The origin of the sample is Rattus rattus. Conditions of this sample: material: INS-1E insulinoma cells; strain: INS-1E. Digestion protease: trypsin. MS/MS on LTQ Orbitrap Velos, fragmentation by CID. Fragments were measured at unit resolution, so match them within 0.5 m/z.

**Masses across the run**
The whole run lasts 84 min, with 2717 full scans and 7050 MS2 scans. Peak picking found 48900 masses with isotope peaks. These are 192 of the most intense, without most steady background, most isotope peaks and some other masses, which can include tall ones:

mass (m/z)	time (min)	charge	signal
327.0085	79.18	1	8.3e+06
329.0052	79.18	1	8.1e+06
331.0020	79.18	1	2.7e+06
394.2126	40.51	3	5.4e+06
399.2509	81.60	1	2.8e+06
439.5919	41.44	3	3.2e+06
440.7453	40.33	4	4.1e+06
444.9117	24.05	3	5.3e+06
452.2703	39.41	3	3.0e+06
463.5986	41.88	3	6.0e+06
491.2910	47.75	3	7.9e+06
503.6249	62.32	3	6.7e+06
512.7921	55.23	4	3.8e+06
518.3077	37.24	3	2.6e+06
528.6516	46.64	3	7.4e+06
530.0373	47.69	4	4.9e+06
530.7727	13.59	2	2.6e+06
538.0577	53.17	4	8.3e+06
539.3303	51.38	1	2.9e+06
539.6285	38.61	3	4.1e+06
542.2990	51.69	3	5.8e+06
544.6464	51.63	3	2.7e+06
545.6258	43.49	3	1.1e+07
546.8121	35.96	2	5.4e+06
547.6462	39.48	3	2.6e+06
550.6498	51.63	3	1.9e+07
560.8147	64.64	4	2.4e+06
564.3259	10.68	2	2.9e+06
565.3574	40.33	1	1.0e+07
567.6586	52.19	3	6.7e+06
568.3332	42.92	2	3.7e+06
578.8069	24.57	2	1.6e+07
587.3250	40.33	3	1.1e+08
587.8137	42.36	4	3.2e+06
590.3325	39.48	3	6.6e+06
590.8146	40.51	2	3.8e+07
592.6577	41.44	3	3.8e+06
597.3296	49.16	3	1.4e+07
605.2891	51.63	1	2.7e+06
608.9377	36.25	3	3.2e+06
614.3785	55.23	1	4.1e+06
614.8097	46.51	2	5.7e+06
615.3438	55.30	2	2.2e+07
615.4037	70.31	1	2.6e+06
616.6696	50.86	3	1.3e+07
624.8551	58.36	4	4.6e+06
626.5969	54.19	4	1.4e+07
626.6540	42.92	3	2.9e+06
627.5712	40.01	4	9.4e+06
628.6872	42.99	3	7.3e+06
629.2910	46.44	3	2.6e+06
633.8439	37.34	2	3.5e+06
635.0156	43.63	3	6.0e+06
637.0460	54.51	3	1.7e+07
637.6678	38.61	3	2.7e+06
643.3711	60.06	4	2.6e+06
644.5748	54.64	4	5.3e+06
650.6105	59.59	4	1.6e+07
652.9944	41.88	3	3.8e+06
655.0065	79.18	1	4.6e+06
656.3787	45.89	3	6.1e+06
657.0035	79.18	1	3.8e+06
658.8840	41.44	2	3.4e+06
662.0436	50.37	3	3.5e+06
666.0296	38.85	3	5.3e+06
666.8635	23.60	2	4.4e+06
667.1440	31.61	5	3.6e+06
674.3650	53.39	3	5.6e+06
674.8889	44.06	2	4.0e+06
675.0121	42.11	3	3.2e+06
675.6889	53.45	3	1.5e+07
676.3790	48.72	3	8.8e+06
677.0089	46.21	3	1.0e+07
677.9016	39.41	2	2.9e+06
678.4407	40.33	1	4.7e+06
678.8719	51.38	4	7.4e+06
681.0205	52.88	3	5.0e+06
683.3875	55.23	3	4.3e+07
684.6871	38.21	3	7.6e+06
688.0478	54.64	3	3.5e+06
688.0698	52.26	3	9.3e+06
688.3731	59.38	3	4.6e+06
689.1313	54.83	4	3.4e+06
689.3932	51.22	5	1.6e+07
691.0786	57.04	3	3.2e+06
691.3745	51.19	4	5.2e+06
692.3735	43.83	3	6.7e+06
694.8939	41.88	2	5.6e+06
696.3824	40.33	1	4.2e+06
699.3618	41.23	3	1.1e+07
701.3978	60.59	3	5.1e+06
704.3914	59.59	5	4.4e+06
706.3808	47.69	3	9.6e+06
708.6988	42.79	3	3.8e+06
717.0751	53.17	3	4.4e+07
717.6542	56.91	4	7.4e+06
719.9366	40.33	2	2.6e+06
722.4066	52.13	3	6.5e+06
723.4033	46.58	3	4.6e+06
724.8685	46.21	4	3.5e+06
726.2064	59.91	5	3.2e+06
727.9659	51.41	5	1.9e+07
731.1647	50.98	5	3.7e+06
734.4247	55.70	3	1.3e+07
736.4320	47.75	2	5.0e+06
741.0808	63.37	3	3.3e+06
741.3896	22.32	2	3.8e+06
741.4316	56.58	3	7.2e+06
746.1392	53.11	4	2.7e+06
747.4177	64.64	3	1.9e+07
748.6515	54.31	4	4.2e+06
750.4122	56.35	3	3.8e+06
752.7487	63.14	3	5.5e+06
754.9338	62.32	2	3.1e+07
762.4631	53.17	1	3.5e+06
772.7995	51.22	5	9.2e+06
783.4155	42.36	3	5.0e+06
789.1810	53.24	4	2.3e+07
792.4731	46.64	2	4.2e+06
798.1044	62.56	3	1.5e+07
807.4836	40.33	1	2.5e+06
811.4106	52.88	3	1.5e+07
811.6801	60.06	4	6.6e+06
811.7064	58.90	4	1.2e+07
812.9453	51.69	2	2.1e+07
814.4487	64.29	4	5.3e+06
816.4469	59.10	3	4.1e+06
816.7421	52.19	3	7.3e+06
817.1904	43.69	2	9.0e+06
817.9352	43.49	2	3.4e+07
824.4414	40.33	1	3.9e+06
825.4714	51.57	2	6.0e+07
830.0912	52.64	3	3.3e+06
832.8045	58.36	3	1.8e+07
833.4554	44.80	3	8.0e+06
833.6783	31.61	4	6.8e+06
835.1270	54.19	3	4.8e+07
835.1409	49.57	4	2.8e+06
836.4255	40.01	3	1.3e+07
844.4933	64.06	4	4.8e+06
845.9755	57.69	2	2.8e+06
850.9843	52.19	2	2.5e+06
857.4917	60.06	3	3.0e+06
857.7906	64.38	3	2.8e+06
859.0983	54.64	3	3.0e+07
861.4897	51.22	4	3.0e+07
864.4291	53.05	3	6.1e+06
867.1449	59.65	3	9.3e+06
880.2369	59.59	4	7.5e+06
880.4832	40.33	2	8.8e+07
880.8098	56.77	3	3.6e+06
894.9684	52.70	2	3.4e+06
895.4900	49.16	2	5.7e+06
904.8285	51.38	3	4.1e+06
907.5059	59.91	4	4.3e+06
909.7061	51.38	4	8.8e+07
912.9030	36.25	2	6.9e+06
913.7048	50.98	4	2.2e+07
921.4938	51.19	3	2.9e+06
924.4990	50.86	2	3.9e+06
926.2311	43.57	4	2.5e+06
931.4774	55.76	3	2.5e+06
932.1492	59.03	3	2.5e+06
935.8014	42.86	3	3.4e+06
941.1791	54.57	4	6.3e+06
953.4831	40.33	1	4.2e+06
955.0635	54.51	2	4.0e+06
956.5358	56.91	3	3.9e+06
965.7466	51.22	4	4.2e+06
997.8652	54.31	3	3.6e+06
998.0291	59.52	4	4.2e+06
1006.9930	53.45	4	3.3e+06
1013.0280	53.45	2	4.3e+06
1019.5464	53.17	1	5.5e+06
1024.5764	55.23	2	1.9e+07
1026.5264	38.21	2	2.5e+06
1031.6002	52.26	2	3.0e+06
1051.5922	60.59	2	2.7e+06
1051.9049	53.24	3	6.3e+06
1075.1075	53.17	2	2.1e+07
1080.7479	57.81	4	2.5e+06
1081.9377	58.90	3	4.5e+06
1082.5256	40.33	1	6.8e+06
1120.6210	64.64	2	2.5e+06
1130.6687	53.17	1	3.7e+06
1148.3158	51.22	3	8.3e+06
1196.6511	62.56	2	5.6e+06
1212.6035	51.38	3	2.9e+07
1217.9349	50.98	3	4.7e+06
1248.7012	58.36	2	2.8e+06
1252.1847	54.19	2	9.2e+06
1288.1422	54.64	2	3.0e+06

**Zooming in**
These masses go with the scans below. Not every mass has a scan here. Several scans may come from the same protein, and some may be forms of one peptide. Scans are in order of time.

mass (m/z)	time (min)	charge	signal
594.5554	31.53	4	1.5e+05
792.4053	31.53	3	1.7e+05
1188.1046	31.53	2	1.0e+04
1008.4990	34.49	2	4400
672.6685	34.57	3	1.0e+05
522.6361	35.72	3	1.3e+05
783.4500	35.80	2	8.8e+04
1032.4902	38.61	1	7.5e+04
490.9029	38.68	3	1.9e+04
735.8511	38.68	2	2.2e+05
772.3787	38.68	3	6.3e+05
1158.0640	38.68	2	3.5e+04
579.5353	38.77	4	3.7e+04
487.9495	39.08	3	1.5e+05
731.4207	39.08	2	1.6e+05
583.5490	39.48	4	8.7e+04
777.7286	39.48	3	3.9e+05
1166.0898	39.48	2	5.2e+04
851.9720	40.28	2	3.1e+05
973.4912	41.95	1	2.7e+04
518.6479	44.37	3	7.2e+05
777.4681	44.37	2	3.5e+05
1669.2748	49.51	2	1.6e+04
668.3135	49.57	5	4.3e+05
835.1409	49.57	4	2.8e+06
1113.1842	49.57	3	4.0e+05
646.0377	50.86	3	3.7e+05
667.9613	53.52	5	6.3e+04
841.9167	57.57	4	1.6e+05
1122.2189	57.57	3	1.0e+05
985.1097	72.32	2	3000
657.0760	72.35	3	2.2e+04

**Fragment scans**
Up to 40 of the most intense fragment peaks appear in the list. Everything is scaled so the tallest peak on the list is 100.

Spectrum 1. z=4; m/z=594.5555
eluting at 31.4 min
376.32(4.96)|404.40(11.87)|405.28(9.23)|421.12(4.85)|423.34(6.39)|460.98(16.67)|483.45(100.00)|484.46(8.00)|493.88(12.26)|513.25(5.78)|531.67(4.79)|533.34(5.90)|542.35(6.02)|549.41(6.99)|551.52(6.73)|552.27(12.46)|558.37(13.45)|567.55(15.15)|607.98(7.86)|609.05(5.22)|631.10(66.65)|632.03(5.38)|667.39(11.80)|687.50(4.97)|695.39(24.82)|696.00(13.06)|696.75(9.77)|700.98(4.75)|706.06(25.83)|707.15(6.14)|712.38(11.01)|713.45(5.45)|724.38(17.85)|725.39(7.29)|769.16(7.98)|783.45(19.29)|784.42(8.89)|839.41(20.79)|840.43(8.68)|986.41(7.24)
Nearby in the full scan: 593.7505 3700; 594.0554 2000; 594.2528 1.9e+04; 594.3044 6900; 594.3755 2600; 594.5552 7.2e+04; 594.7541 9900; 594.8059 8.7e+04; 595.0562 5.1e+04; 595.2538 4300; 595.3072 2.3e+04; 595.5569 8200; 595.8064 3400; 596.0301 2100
Peak assignments:
376.32 a1
404.40 b1
423.34 y3
483.45 b3^2
493.88 y8^2
533.34 b2
549.41 y9-H2O^2
552.27 y4
558.37 y9^2
607.98 y10^2
631.10 b6^2
667.39 y5
695.39 b7^2
706.06 y12^2
724.38 y6
725.39 y6 iso1
769.16 b8^2
839.41 y7
840.43 y7 iso1
986.41 y8
Likeliest peptide: (itraq8)-VEK(itraq8)PVVEM(ox)DGDEM(ox)TR
Conf.: very strong, 99%
Protein: Isocitrate dehydrogenase [NADP], mitochondrial (Idh2, P56574, Rattus norvegicus)

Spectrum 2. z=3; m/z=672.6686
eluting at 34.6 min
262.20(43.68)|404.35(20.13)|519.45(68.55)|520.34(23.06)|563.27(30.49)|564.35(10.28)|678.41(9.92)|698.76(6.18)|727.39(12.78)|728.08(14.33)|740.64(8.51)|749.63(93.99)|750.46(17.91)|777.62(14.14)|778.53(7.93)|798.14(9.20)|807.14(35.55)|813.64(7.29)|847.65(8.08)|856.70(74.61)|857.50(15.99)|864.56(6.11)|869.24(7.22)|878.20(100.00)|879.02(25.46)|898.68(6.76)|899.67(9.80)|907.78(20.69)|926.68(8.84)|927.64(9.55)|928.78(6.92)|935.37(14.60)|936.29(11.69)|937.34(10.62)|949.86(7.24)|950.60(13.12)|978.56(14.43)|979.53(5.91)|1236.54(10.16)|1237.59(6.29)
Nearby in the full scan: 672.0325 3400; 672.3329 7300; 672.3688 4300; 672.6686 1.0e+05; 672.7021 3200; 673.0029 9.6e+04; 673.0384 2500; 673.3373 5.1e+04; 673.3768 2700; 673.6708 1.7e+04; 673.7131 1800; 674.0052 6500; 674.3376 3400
Peak assignments:
262.20 y2
404.35 b1
519.45 b2
520.34 b2 iso1
563.27 y5
564.35 y5 iso1
678.41 y6
698.76 y13^2
727.39 b11^2
740.64 y14-H2O^2
749.63 y14^2
798.14 y15-H2O^2
807.14 y15^2
813.64 b13^2
878.20 b14^2
950.60 a7
978.56 b7
979.53 b7 iso1
Likeliest peptide: (itraq8)-VDTGTAEGFRDTAESR
Conf.: very strong, 99%
Protein: Thyroid hormone receptor interactor 11 (Trip11, D4ABD7, Rattus norvegicus)

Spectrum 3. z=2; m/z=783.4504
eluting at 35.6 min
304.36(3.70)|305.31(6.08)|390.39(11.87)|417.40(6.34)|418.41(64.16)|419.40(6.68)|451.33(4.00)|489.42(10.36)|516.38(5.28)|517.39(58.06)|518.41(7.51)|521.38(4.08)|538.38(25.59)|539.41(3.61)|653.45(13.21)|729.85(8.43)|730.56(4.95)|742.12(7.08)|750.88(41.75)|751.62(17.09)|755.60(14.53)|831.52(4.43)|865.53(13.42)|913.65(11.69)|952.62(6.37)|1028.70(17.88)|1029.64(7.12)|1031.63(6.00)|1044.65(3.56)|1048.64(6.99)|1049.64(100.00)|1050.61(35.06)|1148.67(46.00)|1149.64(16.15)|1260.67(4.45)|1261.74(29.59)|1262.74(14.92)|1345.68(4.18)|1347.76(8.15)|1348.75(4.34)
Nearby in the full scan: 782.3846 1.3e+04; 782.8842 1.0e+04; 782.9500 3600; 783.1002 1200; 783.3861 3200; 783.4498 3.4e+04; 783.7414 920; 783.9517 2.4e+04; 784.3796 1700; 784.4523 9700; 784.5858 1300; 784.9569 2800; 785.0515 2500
Peak assignments:
390.39 a1
418.41 b1
419.40 b1 iso1
451.33 y1
489.42 a2
516.38 y7-H2O^2
517.39 b2
518.41 b2 iso1
521.38 y2-NH3
538.38 y2
539.41 y2 iso1
653.45 y3
865.53 y5
913.65 b6
952.62 y6
1028.70 b7
1029.64 b7 iso1
1031.63 y7-H2O
1049.64 y7
1050.61 y7 iso1
1148.67 y8
1149.64 y8 iso1
Likeliest peptide: (itraq8)-IVPSPDDSK(itraq8)
Conf.: very strong, 99%
Protein: Inositol polyphosphate-5-phosphatase F (Inpp5f, A0A8I5ZLP4, Rattus norvegicus)

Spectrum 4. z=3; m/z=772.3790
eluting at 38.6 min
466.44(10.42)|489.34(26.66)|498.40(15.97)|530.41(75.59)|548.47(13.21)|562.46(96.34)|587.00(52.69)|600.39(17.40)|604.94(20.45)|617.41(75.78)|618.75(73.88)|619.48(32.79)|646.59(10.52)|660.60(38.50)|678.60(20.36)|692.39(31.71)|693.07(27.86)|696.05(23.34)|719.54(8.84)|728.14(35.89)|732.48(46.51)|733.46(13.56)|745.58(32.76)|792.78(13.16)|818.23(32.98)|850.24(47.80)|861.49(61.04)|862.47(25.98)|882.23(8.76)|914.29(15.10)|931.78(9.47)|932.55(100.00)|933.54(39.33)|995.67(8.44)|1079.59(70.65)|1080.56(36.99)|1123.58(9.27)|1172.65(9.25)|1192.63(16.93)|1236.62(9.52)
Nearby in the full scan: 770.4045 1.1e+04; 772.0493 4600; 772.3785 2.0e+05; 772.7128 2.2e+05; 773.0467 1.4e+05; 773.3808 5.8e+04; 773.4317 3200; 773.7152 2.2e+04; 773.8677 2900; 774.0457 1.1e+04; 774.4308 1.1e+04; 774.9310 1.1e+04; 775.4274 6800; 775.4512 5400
Peak assignments:
489.34 y5
498.40 b5^2
562.46 a2 or b6^2
600.39 y6-NH3
617.41 y6
692.39 b8^2
719.54 b3
728.14 b9^2
732.48 y7
733.46 y7 iso1
792.78 b10^2
850.24 b11^2
861.49 y8
862.47 y8 iso1
914.29 b12^2
932.55 y9
933.54 y9 iso1
995.67 b5
1079.59 y10
1080.56 y10 iso1
1123.58 b6
1192.63 y11
1236.62 b7
Likeliest peptide: (itraq8)-REEM(ox)EQLFAEDQGGVTR
Conf.: very strong, 99%
Protein: Thyroid hormone receptor interactor 11 (Trip11, D4ABD7, Rattus norvegicus)

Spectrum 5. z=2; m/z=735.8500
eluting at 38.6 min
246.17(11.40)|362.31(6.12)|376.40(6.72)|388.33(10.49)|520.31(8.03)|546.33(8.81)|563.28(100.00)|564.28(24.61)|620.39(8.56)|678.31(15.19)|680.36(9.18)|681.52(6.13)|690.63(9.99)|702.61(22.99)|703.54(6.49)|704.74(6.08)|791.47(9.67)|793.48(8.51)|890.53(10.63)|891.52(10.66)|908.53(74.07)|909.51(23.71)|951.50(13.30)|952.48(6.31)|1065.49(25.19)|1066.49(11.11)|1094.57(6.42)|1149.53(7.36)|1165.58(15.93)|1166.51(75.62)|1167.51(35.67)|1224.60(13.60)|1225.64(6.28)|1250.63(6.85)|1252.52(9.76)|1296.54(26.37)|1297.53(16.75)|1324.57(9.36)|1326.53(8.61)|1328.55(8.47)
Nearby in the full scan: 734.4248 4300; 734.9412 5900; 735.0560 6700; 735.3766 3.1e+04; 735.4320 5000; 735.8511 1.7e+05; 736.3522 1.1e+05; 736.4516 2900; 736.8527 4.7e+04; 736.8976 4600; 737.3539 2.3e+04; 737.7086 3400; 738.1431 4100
Peak assignments:
520.31 b2
546.33 y4-NH3
563.28 y4
564.28 y4 iso1
678.31 y5
680.36 b3
791.47 y6
793.48 b4
890.53 b5-H2O
891.52 b5-NH3
908.53 b5
909.51 b5 iso1
951.50 y7
952.48 y7 iso1
1065.49 y8
1066.49 y8 iso1
1296.54 b8
1297.53 b8 iso1
Likeliest peptide: (itraq8)-TNC(cam)LDC(cam)LDR
Conf.: very strong, 99%
Protein: Synaptojanin-1 (Synj1, Q62910, Rattus norvegicus)

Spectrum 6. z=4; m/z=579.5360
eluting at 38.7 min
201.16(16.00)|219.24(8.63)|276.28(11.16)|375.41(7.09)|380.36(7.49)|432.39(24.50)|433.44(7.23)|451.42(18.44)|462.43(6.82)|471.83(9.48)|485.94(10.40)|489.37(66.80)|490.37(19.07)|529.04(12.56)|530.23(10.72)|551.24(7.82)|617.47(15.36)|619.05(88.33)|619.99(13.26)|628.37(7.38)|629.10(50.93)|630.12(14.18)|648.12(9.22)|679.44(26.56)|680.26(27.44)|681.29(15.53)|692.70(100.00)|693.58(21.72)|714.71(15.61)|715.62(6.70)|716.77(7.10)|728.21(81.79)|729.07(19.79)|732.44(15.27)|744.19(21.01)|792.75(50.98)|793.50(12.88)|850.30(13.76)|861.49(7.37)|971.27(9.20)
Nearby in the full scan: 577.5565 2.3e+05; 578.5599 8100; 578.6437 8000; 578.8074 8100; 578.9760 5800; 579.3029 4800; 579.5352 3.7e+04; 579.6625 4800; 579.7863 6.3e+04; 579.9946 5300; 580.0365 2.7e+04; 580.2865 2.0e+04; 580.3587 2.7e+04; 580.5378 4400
The same neutral mass as scan 4, in a different charge state and at about the same time. Shared peaks include scan 4's b8^2, b9^2, b10^2, b11^2, y5, y6, y7 and y8.
Peak assignments:
276.28 y2
375.41 y3
432.39 y4
489.37 y5
490.37 y5 iso1
617.47 y6
619.05 b7^2
692.70 b8^2
728.21 b9^2
732.44 y7
792.75 b10^2
850.30 b11^2
861.49 y8
971.27 b14^2
Likeliest peptide: (itraq8)-REEM(ox)EQLFAEDQGGVTR
Conf.: very strong, 99%
Protein: Thyroid hormone receptor interactor 11 (Trip11, D4ABD7, Rattus norvegicus)

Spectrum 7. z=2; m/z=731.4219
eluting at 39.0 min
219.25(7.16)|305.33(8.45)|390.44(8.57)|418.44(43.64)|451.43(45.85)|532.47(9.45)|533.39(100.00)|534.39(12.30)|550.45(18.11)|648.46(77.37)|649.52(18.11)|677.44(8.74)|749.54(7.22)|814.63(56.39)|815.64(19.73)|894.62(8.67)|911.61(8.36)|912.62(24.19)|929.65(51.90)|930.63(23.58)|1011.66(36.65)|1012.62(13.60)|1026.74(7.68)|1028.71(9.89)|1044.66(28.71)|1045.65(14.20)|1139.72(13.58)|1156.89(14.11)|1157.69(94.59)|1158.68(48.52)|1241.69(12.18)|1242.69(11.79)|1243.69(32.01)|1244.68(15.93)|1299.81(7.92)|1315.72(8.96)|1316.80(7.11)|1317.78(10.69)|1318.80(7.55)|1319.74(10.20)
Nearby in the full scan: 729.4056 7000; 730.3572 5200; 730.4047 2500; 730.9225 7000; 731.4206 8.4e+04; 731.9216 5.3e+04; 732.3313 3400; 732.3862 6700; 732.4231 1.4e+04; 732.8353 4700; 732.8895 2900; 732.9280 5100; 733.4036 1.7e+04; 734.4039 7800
Peak assignments:
390.44 a1
418.44 b1
451.43 y1
532.47 y2-H2O
533.39 b2
534.39 b2 iso1
550.45 y2
648.46 b3
649.52 b3 iso1
749.54 b4
814.63 y4
815.64 y4 iso1
894.62 b5-H2O
911.61 y5-H2O
912.62 b5
929.65 y5
930.63 y5 iso1
1011.66 b6
1012.62 b6 iso1
1026.74 y6-H2O
1044.66 y6
1045.65 y6 iso1
Likeliest peptide: (itraq8)-LDDTYVK(itraq8)
Conf.: strong, 90%
Protein: DnaJ homolog subfamily C member 7 (Dnajc7, A0A0G2K435, Rattus norvegicus)

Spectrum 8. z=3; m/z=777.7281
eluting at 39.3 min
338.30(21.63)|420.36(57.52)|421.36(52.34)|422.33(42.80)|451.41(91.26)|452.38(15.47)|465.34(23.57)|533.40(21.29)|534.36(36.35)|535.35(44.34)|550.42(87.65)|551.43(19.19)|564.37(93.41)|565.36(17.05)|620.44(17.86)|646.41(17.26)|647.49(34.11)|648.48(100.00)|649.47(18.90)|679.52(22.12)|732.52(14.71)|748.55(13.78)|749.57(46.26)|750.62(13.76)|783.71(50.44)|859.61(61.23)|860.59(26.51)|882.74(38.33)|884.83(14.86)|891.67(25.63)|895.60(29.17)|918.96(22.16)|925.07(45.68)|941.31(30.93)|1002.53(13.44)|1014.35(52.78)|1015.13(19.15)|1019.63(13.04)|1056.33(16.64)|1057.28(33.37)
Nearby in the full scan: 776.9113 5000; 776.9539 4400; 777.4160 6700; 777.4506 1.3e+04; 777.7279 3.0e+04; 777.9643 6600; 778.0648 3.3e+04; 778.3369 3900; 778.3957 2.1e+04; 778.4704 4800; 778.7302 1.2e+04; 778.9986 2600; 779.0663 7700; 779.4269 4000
Peak assignments:
451.41 y1
452.38 y1 iso1
465.34 b1
533.40 y2-NH3
550.42 y2
551.43 y2 iso1
564.37 b2
565.36 b2 iso1
679.52 y3
732.52 a4
748.55 y4-H2O
783.71 b11^2
859.61 b5
860.59 b5 iso1
884.83 y13^2
891.67 b13^2
895.60 y5
941.31 b14^2
1019.63 b6
Likeliest peptide: (itraq8)-C(cam)VPVVC(cam)DSSQESEVK(itraq8)
Conf.: very strong, 99%
Protein: Dehydrogenase/reductase SDR family member 1 (Dhrs1, F7F1T8, Rattus norvegicus)

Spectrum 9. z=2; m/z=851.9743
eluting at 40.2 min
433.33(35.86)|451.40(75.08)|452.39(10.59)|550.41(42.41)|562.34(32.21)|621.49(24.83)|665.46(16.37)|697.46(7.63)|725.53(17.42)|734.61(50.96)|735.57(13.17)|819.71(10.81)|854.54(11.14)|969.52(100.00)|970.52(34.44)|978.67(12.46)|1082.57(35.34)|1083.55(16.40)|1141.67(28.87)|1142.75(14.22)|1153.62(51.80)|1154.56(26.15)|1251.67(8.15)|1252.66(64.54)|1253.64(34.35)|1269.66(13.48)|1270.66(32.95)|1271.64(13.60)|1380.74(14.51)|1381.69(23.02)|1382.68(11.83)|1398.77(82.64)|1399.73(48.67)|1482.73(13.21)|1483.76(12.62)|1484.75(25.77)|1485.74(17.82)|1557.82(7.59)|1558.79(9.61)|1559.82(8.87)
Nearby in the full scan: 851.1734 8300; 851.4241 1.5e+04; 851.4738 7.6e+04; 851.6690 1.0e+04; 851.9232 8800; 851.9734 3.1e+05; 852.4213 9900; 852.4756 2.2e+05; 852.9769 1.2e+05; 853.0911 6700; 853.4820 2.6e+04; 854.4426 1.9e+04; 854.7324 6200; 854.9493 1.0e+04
Peak assignments:
433.33 b1
451.40 y1
452.39 y1 iso1
550.41 y2
562.34 b2
621.49 y3
697.46 a3
725.53 b3
734.61 y4
735.57 y4 iso1
854.54 b4
969.52 b5
970.52 b5 iso1
978.67 y6
1082.57 b6
1083.55 b6 iso1
1141.67 y7
1142.75 y7 iso1
1153.62 b7
1154.56 b7 iso1
1252.66 b8
1253.64 b8 iso1
1270.66 y8
1271.64 y8 iso1
Likeliest peptide: (itraq8)-QEYEDIAVK(itraq8)
Conf.: very strong, 99%
Protein: UDP-N-acetylglucosamine--peptide N-acetylglucosaminyltransferase 110 kDa subunit (Ogt, P56558, Rattus norvegicus)

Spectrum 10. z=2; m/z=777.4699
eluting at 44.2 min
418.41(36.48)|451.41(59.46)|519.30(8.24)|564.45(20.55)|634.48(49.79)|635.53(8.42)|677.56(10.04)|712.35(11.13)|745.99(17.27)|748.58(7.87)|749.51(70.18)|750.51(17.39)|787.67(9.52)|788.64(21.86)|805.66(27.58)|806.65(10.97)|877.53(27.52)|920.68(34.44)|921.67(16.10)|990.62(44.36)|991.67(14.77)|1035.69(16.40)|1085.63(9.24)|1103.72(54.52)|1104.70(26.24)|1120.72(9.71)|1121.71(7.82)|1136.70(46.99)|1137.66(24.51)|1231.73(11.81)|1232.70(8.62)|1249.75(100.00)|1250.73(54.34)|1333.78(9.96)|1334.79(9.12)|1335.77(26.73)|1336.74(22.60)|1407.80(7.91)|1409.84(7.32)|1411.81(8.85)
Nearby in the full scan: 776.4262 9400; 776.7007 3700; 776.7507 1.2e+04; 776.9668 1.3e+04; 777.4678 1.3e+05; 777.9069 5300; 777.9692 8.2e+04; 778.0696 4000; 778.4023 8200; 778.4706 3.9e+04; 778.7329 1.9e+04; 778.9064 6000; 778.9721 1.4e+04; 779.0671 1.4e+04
Peak assignments:
418.41 b1
451.41 y1
519.30 b2
564.45 y2
634.48 b3
635.53 b3 iso1
677.56 y3
749.51 b4
750.51 b4 iso1
787.67 y4-H2O
788.64 y4-NH3
805.66 y4
806.65 y4 iso1
877.53 b5
920.68 y5
921.67 y5 iso1
990.62 b6
991.67 b6 iso1
1035.69 y6
1085.63 b7-H2O
1103.72 b7
1104.70 b7 iso1
1136.70 y7
1137.66 y7 iso1
Likeliest peptide: (itraq8)-LTDDQLIK(itraq8)
Conf.: very strong, 99%
Protein: Endoplasmic reticulum lectin (Erlec1, A6JQD3, Rattus norvegicus)

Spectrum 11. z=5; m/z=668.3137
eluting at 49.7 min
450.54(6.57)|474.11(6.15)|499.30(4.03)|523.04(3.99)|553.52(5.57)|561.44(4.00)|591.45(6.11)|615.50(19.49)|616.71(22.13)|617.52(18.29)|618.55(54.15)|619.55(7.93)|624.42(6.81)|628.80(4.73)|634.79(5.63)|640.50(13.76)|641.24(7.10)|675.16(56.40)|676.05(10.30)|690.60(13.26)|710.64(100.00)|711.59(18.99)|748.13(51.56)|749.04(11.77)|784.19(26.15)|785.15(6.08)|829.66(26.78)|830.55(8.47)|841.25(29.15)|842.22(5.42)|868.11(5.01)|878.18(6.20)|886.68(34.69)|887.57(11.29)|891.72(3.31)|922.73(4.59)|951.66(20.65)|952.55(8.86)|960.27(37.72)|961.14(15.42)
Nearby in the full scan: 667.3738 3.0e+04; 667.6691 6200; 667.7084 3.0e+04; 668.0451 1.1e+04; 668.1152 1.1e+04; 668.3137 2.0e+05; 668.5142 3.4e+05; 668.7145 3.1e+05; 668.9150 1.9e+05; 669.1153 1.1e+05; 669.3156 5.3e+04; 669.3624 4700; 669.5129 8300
Peak assignments:
561.44 b7^2
616.71 y10^2
618.55 b8^2
624.42 b3
640.50 y15^3
675.16 b9^2
690.60 y11^2
710.64 b10^2
748.13 y12^2
784.19 b11^2
829.66 y13^2
841.25 b12^2
886.68 y14^2
922.73 b13^2
960.27 y15^2
Likeliest peptide: (itraq8)-GM(ox)DIERVNIAFNYDM(ox)PEDSDTYLHR
Conf.: very strong, 99%
Protein: Spliceosome RNA helicase Ddx39b (Ddx39b, Q63413, Rattus norvegicus)

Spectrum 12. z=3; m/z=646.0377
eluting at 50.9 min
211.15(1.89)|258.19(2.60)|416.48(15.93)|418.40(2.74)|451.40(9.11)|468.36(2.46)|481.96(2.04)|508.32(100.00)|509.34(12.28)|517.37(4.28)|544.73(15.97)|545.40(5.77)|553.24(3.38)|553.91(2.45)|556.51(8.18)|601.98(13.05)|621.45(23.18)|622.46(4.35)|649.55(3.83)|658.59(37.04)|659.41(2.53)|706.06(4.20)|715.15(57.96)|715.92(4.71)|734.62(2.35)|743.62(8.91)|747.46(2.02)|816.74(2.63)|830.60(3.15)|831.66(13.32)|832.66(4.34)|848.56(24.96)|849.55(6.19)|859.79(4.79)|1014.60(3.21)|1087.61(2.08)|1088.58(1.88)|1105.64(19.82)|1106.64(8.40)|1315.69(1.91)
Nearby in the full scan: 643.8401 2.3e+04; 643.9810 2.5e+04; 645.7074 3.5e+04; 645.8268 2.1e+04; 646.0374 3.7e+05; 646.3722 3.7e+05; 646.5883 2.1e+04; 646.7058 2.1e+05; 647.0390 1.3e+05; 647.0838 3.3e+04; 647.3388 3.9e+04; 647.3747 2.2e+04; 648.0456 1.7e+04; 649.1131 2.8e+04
Peak assignments:
416.48 y5^2
418.40 b1
451.40 y1
508.32 y2
509.34 y2 iso1
517.37 b2
544.73 y7^2 or b7-H2O^2
553.24 b7^2
601.98 b8^2
621.45 y3
622.46 y3 iso1
649.55 b9-H2O^2
658.59 b9^2
706.06 b10-H2O^2
715.15 b10^2
734.62 y4
743.62 b11^2
747.46 b4
830.60 b5-H2O
831.66 y5
832.66 y5 iso1
848.56 b5
849.55 b5 iso1
1087.61 b7-H2O
1105.64 b7
1106.64 b7 iso1
1315.69 b9
Likeliest peptide: (itraq8)-IVDDTPC(cam)PLLGK(itraq8)
Conf.: very strong, 99%
Protein: Choline transporter-like protein 2 (Slc44a2, B4F795, Rattus norvegicus)

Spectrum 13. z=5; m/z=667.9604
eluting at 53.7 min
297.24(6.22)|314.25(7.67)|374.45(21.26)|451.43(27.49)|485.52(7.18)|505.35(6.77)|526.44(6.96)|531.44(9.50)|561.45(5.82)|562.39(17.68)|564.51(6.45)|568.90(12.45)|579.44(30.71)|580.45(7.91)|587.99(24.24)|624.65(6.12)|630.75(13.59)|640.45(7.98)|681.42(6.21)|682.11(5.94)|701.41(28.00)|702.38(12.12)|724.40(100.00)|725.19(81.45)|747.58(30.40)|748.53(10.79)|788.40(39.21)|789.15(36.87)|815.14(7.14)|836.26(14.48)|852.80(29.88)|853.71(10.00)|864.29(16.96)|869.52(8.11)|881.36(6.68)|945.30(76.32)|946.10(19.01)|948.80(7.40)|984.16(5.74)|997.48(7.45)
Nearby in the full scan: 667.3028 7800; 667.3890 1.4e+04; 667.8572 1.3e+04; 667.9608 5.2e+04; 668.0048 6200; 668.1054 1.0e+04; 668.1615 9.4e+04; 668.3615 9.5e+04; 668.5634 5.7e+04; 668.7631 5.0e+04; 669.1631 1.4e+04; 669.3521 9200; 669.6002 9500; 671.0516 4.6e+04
Peak assignments:
374.45 y4^2
451.43 y1
531.44 b2
561.45 y2-H2O
579.44 y2
580.45 y2 iso1
724.40 b9^2 or y10^2
747.58 y4
748.53 y4 iso1
788.40 y11^2
852.80 b11^2
945.30 b13^2
Likeliest peptide: (itraq8)-LLIEM(ox)EQRLEQGQPIDDLM(ox)PAQK(itraq8)
Conf.: strong, 90%
Protein: Creatine kinase B-type (Ckb, P07335, Rattus norvegicus)

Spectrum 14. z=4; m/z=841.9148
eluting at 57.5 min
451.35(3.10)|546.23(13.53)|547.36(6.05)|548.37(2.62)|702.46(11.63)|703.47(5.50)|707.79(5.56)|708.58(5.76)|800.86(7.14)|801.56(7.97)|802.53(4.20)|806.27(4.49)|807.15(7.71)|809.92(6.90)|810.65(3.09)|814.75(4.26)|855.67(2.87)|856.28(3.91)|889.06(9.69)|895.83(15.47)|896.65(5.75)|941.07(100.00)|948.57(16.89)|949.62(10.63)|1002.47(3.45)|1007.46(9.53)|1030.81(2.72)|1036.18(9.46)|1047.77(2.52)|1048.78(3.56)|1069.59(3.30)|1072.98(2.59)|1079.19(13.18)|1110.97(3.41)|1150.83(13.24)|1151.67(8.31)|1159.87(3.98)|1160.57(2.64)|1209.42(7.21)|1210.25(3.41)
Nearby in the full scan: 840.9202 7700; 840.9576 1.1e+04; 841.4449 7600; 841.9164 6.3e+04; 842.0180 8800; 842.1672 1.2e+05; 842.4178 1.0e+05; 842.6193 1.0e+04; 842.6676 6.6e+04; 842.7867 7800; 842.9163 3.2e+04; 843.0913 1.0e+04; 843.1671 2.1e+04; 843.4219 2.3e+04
Peak assignments:
546.23 y5
547.36 y5 iso1
702.46 y6
703.47 y6 iso1
801.56 y7
802.53 y7 iso1
895.83 b12^2 or y24-H2O^3
948.57 y8
949.62 y8 iso1
1047.77 y9
1150.83 b18-H2O^2
1209.42 b19^2
Likeliest peptide: (itraq8)-TC(cam)PYVSFRVPDYPGDDGSVFVRPSTEL
Conf.: strong, 90%
Protein: Prostaglandin G/H synthase 1 (Ptgs1, Q63921, Rattus norvegicus)

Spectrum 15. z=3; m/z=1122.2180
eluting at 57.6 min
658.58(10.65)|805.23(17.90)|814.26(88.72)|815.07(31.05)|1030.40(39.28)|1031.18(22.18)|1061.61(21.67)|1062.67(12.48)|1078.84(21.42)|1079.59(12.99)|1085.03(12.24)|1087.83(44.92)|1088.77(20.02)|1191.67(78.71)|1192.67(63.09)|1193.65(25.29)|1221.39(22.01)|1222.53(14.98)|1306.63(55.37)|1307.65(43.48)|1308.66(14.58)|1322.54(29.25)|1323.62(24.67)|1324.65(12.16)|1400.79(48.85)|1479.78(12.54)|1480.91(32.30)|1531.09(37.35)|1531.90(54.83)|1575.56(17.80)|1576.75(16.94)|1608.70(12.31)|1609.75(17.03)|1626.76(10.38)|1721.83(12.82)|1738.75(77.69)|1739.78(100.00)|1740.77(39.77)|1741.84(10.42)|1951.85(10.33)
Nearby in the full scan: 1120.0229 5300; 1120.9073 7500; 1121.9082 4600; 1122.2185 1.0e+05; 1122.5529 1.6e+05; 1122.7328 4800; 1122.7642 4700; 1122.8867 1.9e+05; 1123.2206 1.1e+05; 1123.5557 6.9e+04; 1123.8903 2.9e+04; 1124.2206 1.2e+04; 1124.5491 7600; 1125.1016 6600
Peak assignments:
658.58 b8^2
814.26 y22^3 or b11^2
1030.40 b15^2
1087.83 b16^2
1191.67 y11
1192.67 y11 iso1
1306.63 y12
1307.65 y12 iso1
1575.56 y15
1576.75 y15 iso1
1609.75 b11-NH3
1626.76 b11
1721.83 y16-NH3
1738.75 y16
1739.78 y16 iso1
Likeliest peptide: (itraq8)-TC(cam)PYVSFRVPDYPGDDGSVFVRPSTEL
Conf.: weak, 60%
Protein: Prostaglandin G/H synthase 1 (Ptgs1, Q63921, Rattus norvegicus), if the peptide is right

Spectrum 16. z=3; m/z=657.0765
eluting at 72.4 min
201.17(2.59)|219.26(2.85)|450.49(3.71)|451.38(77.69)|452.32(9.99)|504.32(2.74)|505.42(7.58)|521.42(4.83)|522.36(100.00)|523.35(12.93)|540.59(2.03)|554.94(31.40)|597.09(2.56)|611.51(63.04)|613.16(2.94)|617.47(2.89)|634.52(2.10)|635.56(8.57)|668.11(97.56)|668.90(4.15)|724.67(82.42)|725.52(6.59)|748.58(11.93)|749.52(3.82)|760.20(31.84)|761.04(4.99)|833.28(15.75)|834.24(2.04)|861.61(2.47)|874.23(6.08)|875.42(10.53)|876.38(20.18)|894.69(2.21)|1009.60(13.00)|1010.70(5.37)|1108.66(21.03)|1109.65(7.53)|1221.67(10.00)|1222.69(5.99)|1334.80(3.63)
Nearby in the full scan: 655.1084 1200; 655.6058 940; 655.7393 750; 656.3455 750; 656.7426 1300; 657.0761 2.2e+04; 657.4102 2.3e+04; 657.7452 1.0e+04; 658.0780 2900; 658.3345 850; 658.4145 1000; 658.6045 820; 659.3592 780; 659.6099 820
Peak assignments:
451.38 y1
452.32 y1 iso1
504.32 y2-H2O
522.36 y2
523.35 y2 iso1
554.94 b7^2
611.51 b8^2
617.47 y3-H2O
634.52 b3
635.56 y3
668.11 b9^2
724.67 b10^2
748.58 y4
749.52 y4 iso1
760.20 b11^2
861.61 y5
894.69 b5
1009.60 b6
1010.70 b6 iso1
1108.66 b7
1109.65 b7 iso1
1221.67 b8
1222.69 b8 iso1
1334.80 b9
Likeliest peptide: (itraq8)-TLDFIDVLLLAK(itraq8)
Conf.: very strong, 99%
Protein: Cytochrome P450 4F5 (Cyp4f5, P51870, Rattus norvegicus) (or a close relative)

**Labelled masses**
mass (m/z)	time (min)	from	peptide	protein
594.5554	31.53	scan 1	(itraq8)-VEK(itraq8)PVVEM(ox)DGDEM(ox)TR	Idh2
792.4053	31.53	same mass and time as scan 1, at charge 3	(itraq8)-VEK(itraq8)PVVEM(ox)DGDEM(ox)TR	Idh2
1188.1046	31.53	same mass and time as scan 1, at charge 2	(itraq8)-VEK(itraq8)PVVEM(ox)DGDEM(ox)TR	Idh2
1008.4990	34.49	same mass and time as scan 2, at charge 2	(itraq8)-VDTGTAEGFRDTAESR	Trip11
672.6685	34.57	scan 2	(itraq8)-VDTGTAEGFRDTAESR	Trip11
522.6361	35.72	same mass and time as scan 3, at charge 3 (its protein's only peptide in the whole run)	(itraq8)-IVPSPDDSK(itraq8)	Inpp5f (rests on one peptide)
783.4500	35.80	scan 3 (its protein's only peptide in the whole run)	(itraq8)-IVPSPDDSK(itraq8)	Inpp5f (rests on one peptide)
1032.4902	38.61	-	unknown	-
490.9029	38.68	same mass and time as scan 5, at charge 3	(itraq8)-TNC(cam)LDC(cam)LDR	Synj1
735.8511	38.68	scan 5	(itraq8)-TNC(cam)LDC(cam)LDR	Synj1
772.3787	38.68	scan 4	(itraq8)-REEM(ox)EQLFAEDQGGVTR	Trip11
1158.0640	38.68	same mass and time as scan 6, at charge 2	(itraq8)-REEM(ox)EQLFAEDQGGVTR	Trip11
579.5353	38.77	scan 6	(itraq8)-REEM(ox)EQLFAEDQGGVTR	Trip11
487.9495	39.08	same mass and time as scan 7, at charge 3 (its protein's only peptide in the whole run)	(itraq8)-LDDTYVK(itraq8)	Dnajc7 (rests on one peptide)
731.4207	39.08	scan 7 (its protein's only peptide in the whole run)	(itraq8)-LDDTYVK(itraq8)	Dnajc7 (rests on one peptide)
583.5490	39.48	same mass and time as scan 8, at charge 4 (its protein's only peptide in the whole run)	(itraq8)-C(cam)VPVVC(cam)DSSQESEVK(itraq8)	Dhrs1 (rests on one peptide)
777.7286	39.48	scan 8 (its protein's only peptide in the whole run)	(itraq8)-C(cam)VPVVC(cam)DSSQESEVK(itraq8)	Dhrs1 (rests on one peptide)
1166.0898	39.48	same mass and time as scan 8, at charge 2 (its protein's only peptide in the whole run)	(itraq8)-C(cam)VPVVC(cam)DSSQESEVK(itraq8)	Dhrs1 (rests on one peptide)
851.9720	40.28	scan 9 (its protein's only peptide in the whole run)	(itraq8)-QEYEDIAVK(itraq8)	Ogt (rests on one peptide)
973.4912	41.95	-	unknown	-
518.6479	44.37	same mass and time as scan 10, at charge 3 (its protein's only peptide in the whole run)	(itraq8)-LTDDQLIK(itraq8)	Erlec1 (rests on one peptide)
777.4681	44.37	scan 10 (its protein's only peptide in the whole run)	(itraq8)-LTDDQLIK(itraq8)	Erlec1 (rests on one peptide)
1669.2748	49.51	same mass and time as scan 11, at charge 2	(itraq8)-GM(ox)DIERVNIAFNYDM(ox)PEDSDTYLHR	Ddx39b
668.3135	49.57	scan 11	(itraq8)-GM(ox)DIERVNIAFNYDM(ox)PEDSDTYLHR	Ddx39b
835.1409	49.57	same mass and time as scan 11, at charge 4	(itraq8)-GM(ox)DIERVNIAFNYDM(ox)PEDSDTYLHR	Ddx39b
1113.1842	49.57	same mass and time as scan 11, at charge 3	(itraq8)-GM(ox)DIERVNIAFNYDM(ox)PEDSDTYLHR	Ddx39b
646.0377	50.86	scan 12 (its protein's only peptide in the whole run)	(itraq8)-IVDDTPC(cam)PLLGK(itraq8)	Slc44a2 (rests on one peptide)
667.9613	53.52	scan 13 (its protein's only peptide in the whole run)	(itraq8)-LLIEM(ox)EQRLEQGQPIDDLM(ox)PAQK(itraq8)	Ckb (rests on one peptide)
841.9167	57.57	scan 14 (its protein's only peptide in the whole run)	(itraq8)-TC(cam)PYVSFRVPDYPGDDGSVFVRPSTEL	Ptgs1 (rests on one peptide)
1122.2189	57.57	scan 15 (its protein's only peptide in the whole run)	(itraq8)-TC(cam)PYVSFRVPDYPGDDGSVFVRPSTEL (uncertain)	Ptgs1, if the peptide is right (rests on one peptide)
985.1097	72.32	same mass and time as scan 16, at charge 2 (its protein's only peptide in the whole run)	(itraq8)-TLDFIDVLLLAK(itraq8)	Cyp4f5 (or a close relative) (rests on one peptide)
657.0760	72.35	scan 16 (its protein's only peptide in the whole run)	(itraq8)-TLDFIDVLLLAK(itraq8)	Cyp4f5 (or a close relative) (rests on one peptide)

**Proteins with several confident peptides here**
- Scans 2, 4 and 6: 2 peptides of Thyroid hormone receptor interactor 11 (Trip11, D4ABD7, Rattus norvegicus). These scans cover residues 1745-1761 and 1828-1843 of its 1910 residues.